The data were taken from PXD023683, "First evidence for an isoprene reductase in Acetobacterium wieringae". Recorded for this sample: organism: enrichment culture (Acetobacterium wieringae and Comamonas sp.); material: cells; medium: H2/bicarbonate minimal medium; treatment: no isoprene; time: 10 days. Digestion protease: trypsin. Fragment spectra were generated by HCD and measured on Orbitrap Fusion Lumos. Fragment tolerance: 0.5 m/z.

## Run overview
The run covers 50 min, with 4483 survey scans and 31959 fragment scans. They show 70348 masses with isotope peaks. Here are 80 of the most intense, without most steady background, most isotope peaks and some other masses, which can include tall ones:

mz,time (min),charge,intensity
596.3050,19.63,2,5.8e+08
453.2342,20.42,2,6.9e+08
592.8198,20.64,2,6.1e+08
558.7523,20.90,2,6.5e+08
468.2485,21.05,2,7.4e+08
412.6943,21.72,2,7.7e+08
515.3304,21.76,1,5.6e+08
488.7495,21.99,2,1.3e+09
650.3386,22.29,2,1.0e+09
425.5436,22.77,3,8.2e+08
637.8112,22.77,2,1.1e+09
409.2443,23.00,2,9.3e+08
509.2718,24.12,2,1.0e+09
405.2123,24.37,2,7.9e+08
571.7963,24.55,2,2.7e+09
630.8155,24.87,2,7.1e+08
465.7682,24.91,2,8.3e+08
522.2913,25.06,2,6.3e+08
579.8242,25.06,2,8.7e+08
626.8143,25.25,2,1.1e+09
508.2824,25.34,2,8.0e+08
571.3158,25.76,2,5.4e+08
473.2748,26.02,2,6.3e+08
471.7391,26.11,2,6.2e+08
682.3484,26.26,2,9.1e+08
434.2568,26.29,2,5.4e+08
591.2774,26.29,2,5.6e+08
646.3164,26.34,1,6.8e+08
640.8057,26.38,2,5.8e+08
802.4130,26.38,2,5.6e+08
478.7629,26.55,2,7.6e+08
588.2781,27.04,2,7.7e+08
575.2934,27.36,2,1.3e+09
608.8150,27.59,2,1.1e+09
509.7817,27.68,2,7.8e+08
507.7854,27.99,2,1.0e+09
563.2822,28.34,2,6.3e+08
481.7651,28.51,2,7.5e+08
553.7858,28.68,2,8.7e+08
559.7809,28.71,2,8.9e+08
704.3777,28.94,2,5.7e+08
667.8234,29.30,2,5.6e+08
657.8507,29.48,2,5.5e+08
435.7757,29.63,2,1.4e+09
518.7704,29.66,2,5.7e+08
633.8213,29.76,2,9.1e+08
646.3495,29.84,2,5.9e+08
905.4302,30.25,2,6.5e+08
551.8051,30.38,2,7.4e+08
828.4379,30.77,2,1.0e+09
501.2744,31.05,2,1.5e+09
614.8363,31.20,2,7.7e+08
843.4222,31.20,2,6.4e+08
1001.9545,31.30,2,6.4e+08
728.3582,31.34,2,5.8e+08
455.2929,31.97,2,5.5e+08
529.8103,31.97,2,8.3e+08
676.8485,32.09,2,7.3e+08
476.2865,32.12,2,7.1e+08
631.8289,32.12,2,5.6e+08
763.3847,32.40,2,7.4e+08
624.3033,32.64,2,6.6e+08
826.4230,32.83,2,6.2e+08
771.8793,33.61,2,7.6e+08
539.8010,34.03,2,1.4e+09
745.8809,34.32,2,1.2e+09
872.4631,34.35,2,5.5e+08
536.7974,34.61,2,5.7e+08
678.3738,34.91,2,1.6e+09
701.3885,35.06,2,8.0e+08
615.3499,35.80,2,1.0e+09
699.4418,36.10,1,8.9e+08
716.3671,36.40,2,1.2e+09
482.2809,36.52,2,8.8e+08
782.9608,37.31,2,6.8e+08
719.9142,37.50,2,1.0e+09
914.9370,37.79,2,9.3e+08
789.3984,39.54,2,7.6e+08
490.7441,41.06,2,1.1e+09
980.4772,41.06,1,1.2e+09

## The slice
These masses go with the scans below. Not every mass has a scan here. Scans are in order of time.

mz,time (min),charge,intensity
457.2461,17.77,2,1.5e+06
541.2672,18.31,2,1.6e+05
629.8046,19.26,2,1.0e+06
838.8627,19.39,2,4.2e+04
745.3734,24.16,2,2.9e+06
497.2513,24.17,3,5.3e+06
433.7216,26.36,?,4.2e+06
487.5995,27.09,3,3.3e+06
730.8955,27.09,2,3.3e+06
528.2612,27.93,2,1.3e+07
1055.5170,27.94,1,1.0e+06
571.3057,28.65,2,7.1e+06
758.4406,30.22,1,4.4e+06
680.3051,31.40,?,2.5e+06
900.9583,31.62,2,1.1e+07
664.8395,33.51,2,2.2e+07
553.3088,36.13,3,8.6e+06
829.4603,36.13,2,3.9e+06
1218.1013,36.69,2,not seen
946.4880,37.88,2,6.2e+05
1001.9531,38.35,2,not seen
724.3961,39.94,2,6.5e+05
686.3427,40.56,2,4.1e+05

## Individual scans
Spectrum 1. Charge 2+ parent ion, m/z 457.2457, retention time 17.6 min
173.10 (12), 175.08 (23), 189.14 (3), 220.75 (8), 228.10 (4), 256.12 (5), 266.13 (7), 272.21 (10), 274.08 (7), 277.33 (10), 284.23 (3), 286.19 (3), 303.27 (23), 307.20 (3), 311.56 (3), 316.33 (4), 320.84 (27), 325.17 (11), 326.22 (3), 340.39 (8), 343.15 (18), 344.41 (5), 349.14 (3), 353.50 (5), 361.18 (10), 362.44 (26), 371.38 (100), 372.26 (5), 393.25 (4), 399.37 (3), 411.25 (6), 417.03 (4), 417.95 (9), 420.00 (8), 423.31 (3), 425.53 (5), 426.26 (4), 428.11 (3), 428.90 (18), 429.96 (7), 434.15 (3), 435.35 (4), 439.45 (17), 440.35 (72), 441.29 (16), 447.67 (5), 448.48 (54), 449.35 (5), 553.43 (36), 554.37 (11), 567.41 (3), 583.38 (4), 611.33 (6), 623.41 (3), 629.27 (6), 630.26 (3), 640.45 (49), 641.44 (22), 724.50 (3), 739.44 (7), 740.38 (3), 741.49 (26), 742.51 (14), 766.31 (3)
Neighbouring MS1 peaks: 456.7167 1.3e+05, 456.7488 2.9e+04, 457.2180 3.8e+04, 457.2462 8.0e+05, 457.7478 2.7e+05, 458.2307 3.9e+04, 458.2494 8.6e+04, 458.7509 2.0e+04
Explained peaks:
y1 +R: 175.08
y2 +K: 303.27
y3 +H: 440.35
y4 +I: 553.43
y4^2: 277.33
y5 +S: 640.45
y5^2: 320.84
y6 +T: 741.49
y6^2: 371.38
y7^2 +D: 428.90
b2 +GD: 173.10
b3 +T: 274.08
b4 +S: 361.18
b6 +IH: 611.33
b7 +K: 739.44
y2-NH3: 286.19
y3-NH3: 423.31
y5-NH3: 623.41
y6-NH3: 724.50
y6-H2O^2: 362.44
b3-H2O: 256.12
b4-H2O: 343.15
a6: 583.38
p-H2O^2: 448.48
y3 13C: 441.29
y4 13C: 554.37
y5 13C: 641.44
b7 13C: 740.38
y6 13C: 742.51
Top candidate: GDTSIHKR
Confidence: firm, 99%

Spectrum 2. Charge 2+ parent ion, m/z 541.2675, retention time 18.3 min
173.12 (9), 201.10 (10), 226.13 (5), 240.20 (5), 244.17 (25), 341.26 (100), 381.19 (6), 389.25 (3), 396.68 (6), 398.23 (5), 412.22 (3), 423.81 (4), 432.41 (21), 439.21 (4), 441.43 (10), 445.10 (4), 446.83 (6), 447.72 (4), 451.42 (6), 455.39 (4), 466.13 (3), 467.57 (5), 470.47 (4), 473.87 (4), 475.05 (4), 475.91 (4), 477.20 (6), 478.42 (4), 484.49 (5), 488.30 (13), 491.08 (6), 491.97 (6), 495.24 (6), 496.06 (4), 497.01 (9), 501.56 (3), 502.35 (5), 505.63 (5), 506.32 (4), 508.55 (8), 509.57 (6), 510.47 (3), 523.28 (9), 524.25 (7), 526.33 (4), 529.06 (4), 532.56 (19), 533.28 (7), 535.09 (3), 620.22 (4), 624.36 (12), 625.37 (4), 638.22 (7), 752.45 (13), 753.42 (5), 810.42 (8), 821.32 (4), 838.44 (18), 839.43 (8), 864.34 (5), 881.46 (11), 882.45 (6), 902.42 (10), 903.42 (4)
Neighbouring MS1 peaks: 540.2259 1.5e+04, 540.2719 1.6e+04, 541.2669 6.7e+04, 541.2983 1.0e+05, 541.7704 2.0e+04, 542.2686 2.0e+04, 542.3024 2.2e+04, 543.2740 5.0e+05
Explained peaks:
y2 +PK: 244.17
y3 +H: 381.19
y4 +N: 495.24
y5 +E: 624.36
y6 +K: 752.45
y7 +E: 881.46
y7^2: 441.43
b2 +AE: 201.10
b7: 838.44
y7-H2O^2: 432.41
y8-H2O^2: 497.01
b7-NH3: 821.32
a2: 173.12
a7: 810.42
p-H2O^2: 532.56
y5 13C: 625.37
y6 13C: 753.42
b7 13C: 839.43
y7 13C: 882.45
Top candidate: AEEKENHPK
Confidence: firm, 99%

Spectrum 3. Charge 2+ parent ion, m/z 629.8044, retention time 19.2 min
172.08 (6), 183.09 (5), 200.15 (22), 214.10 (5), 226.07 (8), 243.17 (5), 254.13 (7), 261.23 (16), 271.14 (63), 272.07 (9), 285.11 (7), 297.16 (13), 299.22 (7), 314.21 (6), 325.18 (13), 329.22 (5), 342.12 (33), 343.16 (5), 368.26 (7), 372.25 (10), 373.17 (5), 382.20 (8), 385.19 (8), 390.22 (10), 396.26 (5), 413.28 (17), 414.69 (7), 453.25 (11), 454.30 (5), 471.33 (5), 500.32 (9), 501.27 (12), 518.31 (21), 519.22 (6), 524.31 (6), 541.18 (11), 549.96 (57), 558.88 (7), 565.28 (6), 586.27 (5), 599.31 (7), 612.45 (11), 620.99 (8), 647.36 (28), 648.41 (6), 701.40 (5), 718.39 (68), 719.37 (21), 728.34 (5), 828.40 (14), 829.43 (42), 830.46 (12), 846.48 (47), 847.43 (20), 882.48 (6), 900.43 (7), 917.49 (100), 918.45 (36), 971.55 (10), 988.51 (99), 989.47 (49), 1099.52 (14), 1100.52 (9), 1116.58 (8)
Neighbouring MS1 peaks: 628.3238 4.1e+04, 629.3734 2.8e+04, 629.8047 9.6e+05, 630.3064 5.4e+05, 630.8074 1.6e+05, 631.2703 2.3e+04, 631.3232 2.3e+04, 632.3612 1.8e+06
Explained peaks:
y2 +NK: 261.23
y3 +E: 390.22
y4 +Q: 518.31
y5 +E: 647.36
y6 +A: 718.39
y7 +Q: 846.48
y8 +A: 917.49
y9 +A: 988.51
y10 +Q: 1116.58
y10^2: 558.88
b3 +AAQ: 271.14
b4 +A: 342.12
b5 +A: 413.28
b6 +Q: 541.18
b7 +A: 612.45
y3-H2O: 372.25
y4-H2O: 500.32
y4-NH3: 501.27
y6-NH3: 701.40
y7-H2O: 828.40
y7-NH3: 829.43
y8-NH3: 900.43
y9-NH3: 971.55
y10-NH3: 1099.52
y10-H2O^2: 549.96
b3-NH3: 254.13
b4-NH3: 325.18
b5-NH3: 396.26
b6-NH3: 524.31
a4: 314.21
a5: 385.19
p-H2O^2: 620.99
y4 13C: 519.22
y5 13C: 648.41
y6 13C: 719.37
y7-NH3 13C: 830.46
y7 13C: 847.43
y8 13C: 918.45
y9 13C: 989.47
y10-NH3 13C: 1100.52
Top candidate: AAQAAQAEQENK
Confidence: firm, 99%

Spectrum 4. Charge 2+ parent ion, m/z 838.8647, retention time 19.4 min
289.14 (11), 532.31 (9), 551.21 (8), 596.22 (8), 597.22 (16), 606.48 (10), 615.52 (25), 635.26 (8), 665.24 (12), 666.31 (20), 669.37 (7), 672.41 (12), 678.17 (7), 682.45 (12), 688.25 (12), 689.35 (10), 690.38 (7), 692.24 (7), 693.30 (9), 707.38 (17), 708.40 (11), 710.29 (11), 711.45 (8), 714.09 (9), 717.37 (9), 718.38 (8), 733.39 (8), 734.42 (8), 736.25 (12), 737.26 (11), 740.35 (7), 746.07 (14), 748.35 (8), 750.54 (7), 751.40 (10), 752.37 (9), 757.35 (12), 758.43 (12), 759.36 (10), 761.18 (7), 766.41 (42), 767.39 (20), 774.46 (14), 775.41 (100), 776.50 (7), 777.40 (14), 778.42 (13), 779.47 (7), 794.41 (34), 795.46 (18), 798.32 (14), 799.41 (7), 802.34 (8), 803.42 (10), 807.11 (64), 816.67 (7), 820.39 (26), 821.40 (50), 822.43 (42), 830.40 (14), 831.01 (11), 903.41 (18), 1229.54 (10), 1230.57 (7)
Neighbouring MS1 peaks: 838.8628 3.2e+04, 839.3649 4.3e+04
Explained peaks:
y6: 532.31
y7 +H: 669.37
y8 +P: 766.41
y9 +H: 903.41
y12 +PND: 1229.54
y12^2: 615.52
y13^2 +N: 672.41
y14^2 +M[+15.9949]: 746.07
b7: 774.46
y8-H2O: 748.35
b7-NH3: 757.35
y8 13C: 767.39
y12 13C: 1230.57
Top candidate: SVM[+15.9949]NPNDHPHGGGEGR
Confidence: firm, 99%

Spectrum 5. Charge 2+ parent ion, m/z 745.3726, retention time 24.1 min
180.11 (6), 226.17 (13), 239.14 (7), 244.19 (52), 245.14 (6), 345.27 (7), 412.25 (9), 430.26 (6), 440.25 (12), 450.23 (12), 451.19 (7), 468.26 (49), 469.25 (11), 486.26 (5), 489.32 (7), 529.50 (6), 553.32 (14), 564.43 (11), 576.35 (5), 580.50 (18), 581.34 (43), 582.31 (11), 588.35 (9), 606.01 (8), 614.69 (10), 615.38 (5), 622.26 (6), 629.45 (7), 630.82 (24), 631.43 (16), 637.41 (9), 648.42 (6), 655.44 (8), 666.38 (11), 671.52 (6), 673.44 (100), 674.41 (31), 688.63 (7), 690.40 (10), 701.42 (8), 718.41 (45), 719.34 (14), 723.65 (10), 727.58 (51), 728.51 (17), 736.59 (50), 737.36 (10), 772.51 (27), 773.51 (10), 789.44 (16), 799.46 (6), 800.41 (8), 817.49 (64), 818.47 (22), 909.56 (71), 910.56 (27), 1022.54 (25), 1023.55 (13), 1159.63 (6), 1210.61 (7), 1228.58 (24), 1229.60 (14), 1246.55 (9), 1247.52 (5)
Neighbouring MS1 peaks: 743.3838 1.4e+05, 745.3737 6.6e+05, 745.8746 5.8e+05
Explained peaks:
y2 +PK: 244.19
y3 +T: 345.27
y5 +GS: 489.32
y6 +S: 576.35
y7 +P: 673.44
y8 +V: 772.51
y9 +H: 909.56
y10 +I: 1022.54
y11 +H: 1159.63
y11^2: 580.50
y12^2 +T: 630.82
y13^2 +D: 688.63
b4: 468.26
b5 +I: 581.34
b6 +H: 718.41
b7 +V: 817.49
b12: 1246.55
y2-H2O: 226.17
y7-H2O: 655.44
b4-H2O: 450.23
b6-NH3: 701.42
b7-H2O: 799.46
b7-NH3: 800.41
b12-H2O: 1228.58
a4: 440.25
a5: 553.32
a6: 690.40
a7: 789.44
b5-NH3 or b11-H2O^2: 564.43
p-H2O^2: 736.59
b4 13C: 469.25
b5 13C: 582.31
y7 13C: 674.41
b6 13C: 719.34
y8 13C: 773.51
b7 13C: 818.47
y9 13C: 910.56
y10 13C: 1023.55
b12 13C: 1247.52
Top candidate: NDTHIHVPSGSTPK
Confidence: firm, 99%

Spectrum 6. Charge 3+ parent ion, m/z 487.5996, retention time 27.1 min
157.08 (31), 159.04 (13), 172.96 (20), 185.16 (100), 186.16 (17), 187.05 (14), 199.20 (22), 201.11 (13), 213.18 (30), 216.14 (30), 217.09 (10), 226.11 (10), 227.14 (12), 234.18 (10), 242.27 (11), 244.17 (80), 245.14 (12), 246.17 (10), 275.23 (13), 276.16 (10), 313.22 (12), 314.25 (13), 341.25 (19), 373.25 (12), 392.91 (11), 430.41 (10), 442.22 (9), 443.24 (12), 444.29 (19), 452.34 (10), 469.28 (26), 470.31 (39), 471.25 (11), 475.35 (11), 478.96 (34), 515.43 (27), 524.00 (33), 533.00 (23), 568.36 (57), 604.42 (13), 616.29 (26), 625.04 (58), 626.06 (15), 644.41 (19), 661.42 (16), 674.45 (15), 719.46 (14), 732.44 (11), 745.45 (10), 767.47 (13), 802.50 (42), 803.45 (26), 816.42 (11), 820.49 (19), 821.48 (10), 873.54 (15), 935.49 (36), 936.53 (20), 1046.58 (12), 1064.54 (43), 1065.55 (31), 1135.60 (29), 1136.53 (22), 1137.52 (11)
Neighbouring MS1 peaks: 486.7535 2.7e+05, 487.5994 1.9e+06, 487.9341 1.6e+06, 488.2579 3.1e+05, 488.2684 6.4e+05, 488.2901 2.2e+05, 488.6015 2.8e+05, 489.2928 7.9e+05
Explained peaks:
y2 +KK: 275.23
y4 +SI: 475.35
y5 +E: 604.42
y6 +D: 719.46
y7 +T: 820.49
y8 +D: 935.49
y9 +E: 1064.54
y9^2: 533.00
y10 +A: 1135.60
y10^2: 568.36
y11^2 +L: 625.04
b2 +VI: 213.18
y9-H2O^2: 524.00
a2: 185.16
y7 13C: 821.48
y8 13C: 936.53
y9 13C: 1065.55
y10 13C: 1136.53
Top candidate: VILAEDTDESIKK
Confidence: firm, 99%

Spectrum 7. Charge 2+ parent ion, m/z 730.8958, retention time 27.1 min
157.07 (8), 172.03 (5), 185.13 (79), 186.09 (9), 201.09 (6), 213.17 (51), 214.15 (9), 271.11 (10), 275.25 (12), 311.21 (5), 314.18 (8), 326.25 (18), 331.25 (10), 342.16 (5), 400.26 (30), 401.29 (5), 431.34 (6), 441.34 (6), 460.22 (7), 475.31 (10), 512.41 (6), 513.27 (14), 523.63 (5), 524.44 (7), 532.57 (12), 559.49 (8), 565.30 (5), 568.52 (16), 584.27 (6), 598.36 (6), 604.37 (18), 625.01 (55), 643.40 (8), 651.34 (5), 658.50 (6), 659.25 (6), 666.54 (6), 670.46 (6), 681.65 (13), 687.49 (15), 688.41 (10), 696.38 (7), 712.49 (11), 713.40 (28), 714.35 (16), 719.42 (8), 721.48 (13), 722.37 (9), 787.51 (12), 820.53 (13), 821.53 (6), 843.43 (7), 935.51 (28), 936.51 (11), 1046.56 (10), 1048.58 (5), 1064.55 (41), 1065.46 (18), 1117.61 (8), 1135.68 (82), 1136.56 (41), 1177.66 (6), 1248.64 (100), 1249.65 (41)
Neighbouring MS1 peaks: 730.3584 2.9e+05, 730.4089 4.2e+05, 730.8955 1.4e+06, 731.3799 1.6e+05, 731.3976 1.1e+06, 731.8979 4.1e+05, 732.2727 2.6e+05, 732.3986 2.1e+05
The same neutral mass as scan 6, at another charge and at about the same time. Recurring here: scan 6's y5, y6, y7, y8, y9, y10, y10^2 and y11^2.
Explained peaks:
y2 +KK: 275.25
y4 +SI: 475.31
y5 +E: 604.37
y6 +D: 719.42
y7 +T: 820.53
y8 +D: 935.51
y9 +E: 1064.55
y10 +A: 1135.68
y10^2: 568.52
y11 +L: 1248.64
y11^2: 625.01
y12^2 +I: 681.65
b2 +VI: 213.17
b3 +L: 326.25
y9-H2O: 1046.56
y10-H2O: 1117.61
y10-H2O^2: 559.49
a2: 185.13
y7 13C: 821.53
y8 13C: 936.51
y9 13C: 1065.46
y10 13C: 1136.56
y11 13C: 1249.65
Top candidate: VILAEDTDESIKK
Confidence: firm, 99%

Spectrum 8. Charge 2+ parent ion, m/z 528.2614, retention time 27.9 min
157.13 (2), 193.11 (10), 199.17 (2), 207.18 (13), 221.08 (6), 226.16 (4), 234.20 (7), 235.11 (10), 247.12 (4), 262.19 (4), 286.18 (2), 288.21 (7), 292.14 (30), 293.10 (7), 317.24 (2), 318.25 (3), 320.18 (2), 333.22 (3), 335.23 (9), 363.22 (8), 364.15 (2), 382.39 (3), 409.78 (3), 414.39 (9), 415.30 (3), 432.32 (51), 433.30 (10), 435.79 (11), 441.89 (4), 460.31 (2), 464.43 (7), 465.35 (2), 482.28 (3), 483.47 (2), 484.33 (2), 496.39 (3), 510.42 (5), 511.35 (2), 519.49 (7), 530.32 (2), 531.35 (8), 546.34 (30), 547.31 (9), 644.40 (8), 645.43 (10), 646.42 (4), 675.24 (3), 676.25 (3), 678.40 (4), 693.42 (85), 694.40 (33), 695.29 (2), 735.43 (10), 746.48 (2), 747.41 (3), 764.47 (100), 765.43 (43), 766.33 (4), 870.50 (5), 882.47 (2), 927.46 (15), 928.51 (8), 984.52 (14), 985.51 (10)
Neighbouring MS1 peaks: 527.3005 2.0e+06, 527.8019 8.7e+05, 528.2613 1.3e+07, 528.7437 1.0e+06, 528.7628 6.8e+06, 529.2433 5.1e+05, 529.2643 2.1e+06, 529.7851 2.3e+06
Explained peaks:
y2 +SK: 234.20
y3 +T: 335.23
y4 +P: 432.32
y5 +N: 546.34
y6 +F: 693.42
y7 +A: 764.47
y8 +Y: 927.46
y8^2: 464.43
y9 +G: 984.52
b3 +AGY: 292.14
b4 +A: 363.22
b5 +F: 510.42
y3-H2O: 317.24
y3-NH3: 318.25
y7-H2O: 746.48
y7-NH3: 747.41
a5: 482.28
p-H2O^2: 519.49
b4 13C: 364.15
y4 13C: 433.30
y5 13C: 547.31
y6 13C: 694.40
y7 13C: 765.43
y8 13C: 928.51
y9 13C: 985.51
Top candidate: AGYAFNPTSK
Confidence: firm, 99%

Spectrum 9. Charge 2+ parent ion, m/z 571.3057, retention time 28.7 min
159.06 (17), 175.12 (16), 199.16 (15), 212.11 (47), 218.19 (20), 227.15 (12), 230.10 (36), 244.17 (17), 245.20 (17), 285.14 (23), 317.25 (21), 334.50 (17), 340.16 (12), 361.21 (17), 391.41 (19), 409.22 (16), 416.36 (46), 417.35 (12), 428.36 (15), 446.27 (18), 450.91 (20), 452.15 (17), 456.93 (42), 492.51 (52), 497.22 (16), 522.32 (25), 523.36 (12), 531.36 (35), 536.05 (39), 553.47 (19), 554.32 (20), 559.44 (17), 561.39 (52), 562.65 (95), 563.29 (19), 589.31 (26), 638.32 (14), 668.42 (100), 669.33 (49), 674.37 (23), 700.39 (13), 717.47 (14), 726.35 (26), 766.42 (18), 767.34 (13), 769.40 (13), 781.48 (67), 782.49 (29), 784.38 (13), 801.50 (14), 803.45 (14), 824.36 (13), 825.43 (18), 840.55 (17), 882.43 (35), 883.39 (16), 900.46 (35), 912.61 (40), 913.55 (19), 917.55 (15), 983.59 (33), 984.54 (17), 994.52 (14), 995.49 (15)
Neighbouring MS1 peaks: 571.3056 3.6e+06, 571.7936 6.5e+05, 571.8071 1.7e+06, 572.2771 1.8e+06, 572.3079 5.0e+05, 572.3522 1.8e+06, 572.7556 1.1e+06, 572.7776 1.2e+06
Explained peaks:
y3 +GIK: 317.25
y4 +V: 416.36
y5 +D: 531.36
y6 +H: 668.42
y7 +L: 781.48
y7^2: 391.41
y8 +M: 912.61
y8^2: 456.93
y9 +A: 983.59
y9^2: 492.51
y10^2 +S: 536.05
b2 +AS: 159.06
b3 +A: 230.10
b4 +M: 361.21
b7 +LHD: 726.35
b8 +V: 825.43
b9 +G: 882.43
b10 +I: 995.49
b3-H2O: 212.11
a5: 446.27
p-H2O^2: 562.65
y4 13C: 417.35
y6 13C: 669.33
y7 13C: 782.49
b9 13C: 883.39
y8 13C: 913.55
y9 13C: 984.54
Top candidate: ASAMLHDVGIK
Confidence: firm, 99%

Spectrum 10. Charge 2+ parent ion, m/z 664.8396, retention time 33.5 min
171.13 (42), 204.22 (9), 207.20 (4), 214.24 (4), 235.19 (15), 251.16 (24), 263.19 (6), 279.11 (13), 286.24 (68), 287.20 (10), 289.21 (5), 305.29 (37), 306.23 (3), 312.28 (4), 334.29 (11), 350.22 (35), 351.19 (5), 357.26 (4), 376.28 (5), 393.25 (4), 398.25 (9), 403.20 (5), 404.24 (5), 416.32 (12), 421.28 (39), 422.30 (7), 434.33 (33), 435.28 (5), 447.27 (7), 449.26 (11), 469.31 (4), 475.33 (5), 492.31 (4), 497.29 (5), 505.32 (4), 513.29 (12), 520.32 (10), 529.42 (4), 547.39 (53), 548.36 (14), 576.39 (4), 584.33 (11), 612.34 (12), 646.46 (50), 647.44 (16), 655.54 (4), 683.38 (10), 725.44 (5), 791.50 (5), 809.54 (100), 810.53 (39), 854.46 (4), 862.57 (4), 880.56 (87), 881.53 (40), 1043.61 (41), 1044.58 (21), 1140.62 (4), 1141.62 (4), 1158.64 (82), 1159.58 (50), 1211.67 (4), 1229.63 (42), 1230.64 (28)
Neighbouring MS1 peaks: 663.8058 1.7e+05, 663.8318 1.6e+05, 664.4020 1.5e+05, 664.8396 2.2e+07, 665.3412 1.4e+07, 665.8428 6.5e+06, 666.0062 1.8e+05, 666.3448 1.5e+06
Explained peaks:
y2 +GK: 204.22
y3 +T: 305.29
y4 +E: 434.33
y5 +L: 547.39
y6 +V: 646.46
y7 +Y: 809.54
y8 +A: 880.56
y9 +Y: 1043.61
y10 +D: 1158.64
y11 +A: 1229.63
b2 +VA: 171.13
b3 +D: 286.24
b4 +Y: 449.26
b5 +A: 520.32
b6 +Y: 683.38
y4-H2O: 416.32
y5-H2O: 529.42
y7-H2O: 791.50
y8-H2O: 862.57
y10-H2O: 1140.62
y11-H2O: 1211.67
a4: 421.28
a5: 492.31
y4 13C: 435.28
y5 13C: 548.36
y6 13C: 647.44
y7 13C: 810.53
y8 13C: 881.53
y9 13C: 1044.58
y10 13C: 1159.58
y11 13C: 1230.64
Top candidate: VADYAYVLETGK
Confidence: firm, 99%

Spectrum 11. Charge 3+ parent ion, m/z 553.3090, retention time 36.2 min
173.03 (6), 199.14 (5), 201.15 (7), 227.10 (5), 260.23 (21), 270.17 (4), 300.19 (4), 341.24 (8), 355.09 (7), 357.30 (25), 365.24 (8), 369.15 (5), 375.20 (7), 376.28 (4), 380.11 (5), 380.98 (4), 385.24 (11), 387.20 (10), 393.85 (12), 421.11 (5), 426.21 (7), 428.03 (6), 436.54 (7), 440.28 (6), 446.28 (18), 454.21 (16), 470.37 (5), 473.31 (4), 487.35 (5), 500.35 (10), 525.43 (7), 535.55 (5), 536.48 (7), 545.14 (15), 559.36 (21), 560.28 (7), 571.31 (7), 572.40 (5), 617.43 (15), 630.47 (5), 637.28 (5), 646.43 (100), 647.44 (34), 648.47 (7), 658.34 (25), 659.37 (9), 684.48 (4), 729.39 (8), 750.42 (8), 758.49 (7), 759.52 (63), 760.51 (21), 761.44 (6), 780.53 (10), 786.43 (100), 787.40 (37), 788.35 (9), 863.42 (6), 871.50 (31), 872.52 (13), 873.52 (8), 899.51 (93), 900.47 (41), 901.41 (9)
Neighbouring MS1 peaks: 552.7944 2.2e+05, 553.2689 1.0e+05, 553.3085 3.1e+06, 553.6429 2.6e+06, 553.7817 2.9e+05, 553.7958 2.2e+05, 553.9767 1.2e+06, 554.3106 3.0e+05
Explained peaks:
y2 +LK: 260.23
y3 +D: 375.20
y4 +A: 446.28
y5 +L: 559.36
y6 +S: 646.43
y7 +I: 759.52
b2 +IR: 270.17
b3 +D: 385.24
b6 +TGD: 658.34
b7 +A: 729.39
b7^2: 365.24
b8 +G: 786.43
b8^2: 393.85
b9 +L: 899.51
a3 or y3-H2O: 357.30
y5 13C: 560.28
y6 13C: 647.44
b6 13C: 659.37
y7 13C: 760.51
b8 13C: 787.40
b9 13C: 900.47
Top candidate: IRDTGDAGLISLADLK
Confidence: firm, 99%

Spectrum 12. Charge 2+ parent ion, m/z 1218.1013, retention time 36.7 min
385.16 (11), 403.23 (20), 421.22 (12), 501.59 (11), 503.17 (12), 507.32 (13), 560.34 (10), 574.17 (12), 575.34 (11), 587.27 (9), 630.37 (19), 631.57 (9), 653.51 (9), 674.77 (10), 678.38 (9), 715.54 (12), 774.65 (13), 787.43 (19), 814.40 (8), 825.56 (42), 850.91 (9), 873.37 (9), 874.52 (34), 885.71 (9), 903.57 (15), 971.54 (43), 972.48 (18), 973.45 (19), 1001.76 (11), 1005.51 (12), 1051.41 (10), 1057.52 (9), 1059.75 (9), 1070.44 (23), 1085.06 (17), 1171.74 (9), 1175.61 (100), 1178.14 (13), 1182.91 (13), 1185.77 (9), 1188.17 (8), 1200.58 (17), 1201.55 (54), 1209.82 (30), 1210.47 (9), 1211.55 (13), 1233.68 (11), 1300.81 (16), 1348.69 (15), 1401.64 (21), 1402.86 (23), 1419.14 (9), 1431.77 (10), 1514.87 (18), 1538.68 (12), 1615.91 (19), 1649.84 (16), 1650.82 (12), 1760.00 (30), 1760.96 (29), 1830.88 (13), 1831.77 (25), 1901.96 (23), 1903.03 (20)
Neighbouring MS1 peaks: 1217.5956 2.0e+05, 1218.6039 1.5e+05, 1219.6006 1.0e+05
Explained peaks:
y6: 630.37
y8 +ED: 874.52
y9 +P: 971.54
y10 +V: 1070.44
y11 +D: 1185.77
y12 +D: 1300.81
y13 +T: 1401.64
y14 +I: 1514.87
y15 +T: 1615.91
y17 +GS: 1760.00
y18 +A: 1830.88
y19 +A: 1901.96
b4: 421.22
b4-H2O: 403.23
b6-H2O: 587.27
b8-H2O: 715.54
b10-H2O: 903.57
y9 13C: 972.48
y17 13C: 1760.96
y19 13C: 1903.03
Top candidate: EGAYIAAGSTITDDVPEDSLAIAR
Confidence: firm, 99%

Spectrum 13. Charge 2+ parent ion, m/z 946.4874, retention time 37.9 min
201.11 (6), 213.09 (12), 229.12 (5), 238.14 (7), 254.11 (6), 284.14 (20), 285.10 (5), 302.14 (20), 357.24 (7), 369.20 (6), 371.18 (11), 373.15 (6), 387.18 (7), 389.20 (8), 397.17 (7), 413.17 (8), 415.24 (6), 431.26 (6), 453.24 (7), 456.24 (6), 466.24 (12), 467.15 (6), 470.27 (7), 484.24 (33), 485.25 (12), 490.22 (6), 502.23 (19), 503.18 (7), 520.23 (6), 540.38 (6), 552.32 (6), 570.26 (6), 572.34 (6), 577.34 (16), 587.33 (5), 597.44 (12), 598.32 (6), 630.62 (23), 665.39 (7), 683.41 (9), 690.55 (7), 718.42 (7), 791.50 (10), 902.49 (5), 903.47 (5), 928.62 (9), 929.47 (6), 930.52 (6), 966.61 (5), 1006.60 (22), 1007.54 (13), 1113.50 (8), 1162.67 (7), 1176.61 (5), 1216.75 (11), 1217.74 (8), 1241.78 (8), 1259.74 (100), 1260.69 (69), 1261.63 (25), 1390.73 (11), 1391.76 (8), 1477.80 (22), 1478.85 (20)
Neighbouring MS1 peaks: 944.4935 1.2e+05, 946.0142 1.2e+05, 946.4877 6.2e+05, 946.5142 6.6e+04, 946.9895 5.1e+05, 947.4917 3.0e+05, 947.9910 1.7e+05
Explained peaks:
y3 +LEK: 389.20
y4 +T: 490.22
y5 +S: 577.34
y6 +I: 690.55
y7 +T: 791.50
y9 +SQ: 1006.60
y11 +GV: 1162.67
y12 +P: 1259.74
y12^2: 630.62
y13 +M: 1390.73
y14 +S: 1477.80
b3 +ETA: 302.14
b4 +I: 415.24
b5 +S: 502.23
y3-H2O: 371.18
y8-NH3: 902.49
y12-H2O: 1241.78
b2-H2O: 213.09
b3-H2O: 284.14
b4-H2O: 397.17
b5-H2O: 484.24
a4: 387.18
b5-H2O 13C: 485.25
b5 13C: 503.18
y9 13C: 1007.54
y12 13C: 1260.69
y13 13C: 1391.76
y14 13C: 1478.85
Top candidate: ETAISMPGVSQTISTLEK
Confidence: firm, 99%

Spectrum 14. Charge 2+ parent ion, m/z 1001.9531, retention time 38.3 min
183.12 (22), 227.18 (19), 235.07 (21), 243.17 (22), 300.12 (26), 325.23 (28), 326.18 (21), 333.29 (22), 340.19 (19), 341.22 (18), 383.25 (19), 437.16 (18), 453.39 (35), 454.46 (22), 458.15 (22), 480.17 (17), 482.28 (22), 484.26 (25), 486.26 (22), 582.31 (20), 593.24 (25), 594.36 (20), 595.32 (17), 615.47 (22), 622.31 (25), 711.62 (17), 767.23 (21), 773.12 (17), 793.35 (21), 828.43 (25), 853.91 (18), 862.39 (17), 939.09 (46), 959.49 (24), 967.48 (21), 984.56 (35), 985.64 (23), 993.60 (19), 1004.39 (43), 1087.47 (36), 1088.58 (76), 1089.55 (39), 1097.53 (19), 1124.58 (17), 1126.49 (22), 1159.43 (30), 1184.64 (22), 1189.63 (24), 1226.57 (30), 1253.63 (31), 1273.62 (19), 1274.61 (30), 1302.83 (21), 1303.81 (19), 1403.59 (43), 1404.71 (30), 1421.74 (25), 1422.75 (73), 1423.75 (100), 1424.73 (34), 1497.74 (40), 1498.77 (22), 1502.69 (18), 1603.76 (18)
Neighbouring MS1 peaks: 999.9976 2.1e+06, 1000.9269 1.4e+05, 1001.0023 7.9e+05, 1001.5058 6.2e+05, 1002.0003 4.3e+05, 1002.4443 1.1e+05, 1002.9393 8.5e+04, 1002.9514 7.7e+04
Explained peaks: nothing assigned
Top candidate: unknown

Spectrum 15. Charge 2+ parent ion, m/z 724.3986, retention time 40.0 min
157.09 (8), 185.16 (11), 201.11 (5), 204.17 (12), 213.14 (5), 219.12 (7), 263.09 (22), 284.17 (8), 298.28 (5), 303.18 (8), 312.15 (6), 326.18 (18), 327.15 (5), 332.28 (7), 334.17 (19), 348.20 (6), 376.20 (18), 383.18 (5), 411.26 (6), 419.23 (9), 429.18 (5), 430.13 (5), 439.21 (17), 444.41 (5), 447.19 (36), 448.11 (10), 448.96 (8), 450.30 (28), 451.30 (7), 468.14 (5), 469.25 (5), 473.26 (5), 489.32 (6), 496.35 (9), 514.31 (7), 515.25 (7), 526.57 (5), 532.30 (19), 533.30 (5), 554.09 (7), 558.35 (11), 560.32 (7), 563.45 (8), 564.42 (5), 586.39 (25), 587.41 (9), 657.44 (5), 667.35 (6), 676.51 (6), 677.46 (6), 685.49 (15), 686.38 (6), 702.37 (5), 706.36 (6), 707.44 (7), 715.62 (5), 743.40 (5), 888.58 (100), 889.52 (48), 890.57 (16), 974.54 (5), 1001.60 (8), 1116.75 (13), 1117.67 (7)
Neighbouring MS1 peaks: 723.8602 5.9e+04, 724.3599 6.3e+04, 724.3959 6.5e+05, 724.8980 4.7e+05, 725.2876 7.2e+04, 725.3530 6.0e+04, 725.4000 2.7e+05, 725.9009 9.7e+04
Explained peaks:
y2 +GK: 204.17
y3 +V: 303.18
y4 +F: 450.30
y5 +I: 563.45
y6 +I: 676.51
y8 +PD: 888.58
y9 +I: 1001.60
y10 +D: 1116.75
b2 +LA: 185.16
b3 +M[+15.9949]: 332.28
b4 +D: 447.19
b5 +I: 560.32
b6 +P: 657.44
b4-H2O: 429.18
a2: 157.09
a4: 419.23
a5: 532.30
b4 13C: 448.11
y4 13C: 451.30
y8 13C: 889.52
Top candidate: LAM[+15.9949]DIPDIIFVGK
Confidence: firm, 99%

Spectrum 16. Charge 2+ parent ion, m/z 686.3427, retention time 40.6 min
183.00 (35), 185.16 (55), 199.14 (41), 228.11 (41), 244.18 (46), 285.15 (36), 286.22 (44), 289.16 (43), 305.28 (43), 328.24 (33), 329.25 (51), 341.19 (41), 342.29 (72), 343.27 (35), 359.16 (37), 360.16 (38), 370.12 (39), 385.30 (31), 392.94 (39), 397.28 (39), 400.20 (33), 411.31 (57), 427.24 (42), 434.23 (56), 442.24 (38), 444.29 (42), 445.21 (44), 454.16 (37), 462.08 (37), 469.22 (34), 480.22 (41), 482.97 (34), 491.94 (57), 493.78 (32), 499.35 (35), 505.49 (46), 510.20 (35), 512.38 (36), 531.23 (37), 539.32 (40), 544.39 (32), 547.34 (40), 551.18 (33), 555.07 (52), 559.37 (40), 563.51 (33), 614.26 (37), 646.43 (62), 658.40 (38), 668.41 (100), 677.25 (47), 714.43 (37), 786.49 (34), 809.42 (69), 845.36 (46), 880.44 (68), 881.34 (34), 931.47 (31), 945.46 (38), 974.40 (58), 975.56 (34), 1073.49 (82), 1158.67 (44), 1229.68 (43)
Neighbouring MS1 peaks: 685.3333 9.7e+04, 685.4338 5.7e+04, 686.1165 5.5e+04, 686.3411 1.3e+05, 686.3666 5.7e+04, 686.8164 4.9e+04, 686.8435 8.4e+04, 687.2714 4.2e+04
Compared with scan 10, the neutral mass is about 43.01 Da heavier. Recurring here: scan 10's y3, y4, y5, y6, y7, y8, y10 and y11. Moved by the same mass: that scan's b3 to 329.25.
Explained peaks:
y3 +TGK: 305.28
y4 +E: 434.23
y5 +L: 547.34
y6 +V: 646.43
y7 +Y: 809.42
y8 +A: 880.44
y10 +DY: 1158.67
y11 +A: 1229.68
b3 +[+43.0058]-VAD: 329.25
p-H2O^2: 677.25
y8 13C: 881.34
Top candidate: [+43.0058]-VADYAYVLETGK
Confidence: good, 85%
Competing matches: other [speculative, 15%]

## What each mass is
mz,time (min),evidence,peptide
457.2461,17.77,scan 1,GDTSIHKR
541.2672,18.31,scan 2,AEEKENHPK
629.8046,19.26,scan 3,AAQAAQAEQENK
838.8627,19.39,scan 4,SVM[+15.9949]NPNDHPHGGGEGR
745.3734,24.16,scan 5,NDTHIHVPSGSTPK
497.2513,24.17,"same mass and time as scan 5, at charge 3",NDTHIHVPSGSTPK
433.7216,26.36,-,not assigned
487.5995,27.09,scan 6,VILAEDTDESIKK
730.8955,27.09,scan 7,VILAEDTDESIKK
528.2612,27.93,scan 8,AGYAFNPTSK
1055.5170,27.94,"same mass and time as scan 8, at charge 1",AGYAFNPTSK
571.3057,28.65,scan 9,ASAMLHDVGIK
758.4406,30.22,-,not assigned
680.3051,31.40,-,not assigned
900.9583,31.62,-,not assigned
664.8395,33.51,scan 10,VADYAYVLETGK
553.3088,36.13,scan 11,IRDTGDAGLISLADLK
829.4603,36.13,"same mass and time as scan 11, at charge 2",IRDTGDAGLISLADLK
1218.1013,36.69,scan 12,EGAYIAAGSTITDDVPEDSLAIAR
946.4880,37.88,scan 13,ETAISMPGVSQTISTLEK
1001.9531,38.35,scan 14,not assigned
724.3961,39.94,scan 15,LAM[+15.9949]DIPDIIFVGK
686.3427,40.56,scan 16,[+43.0058]-VADYAYVLETGK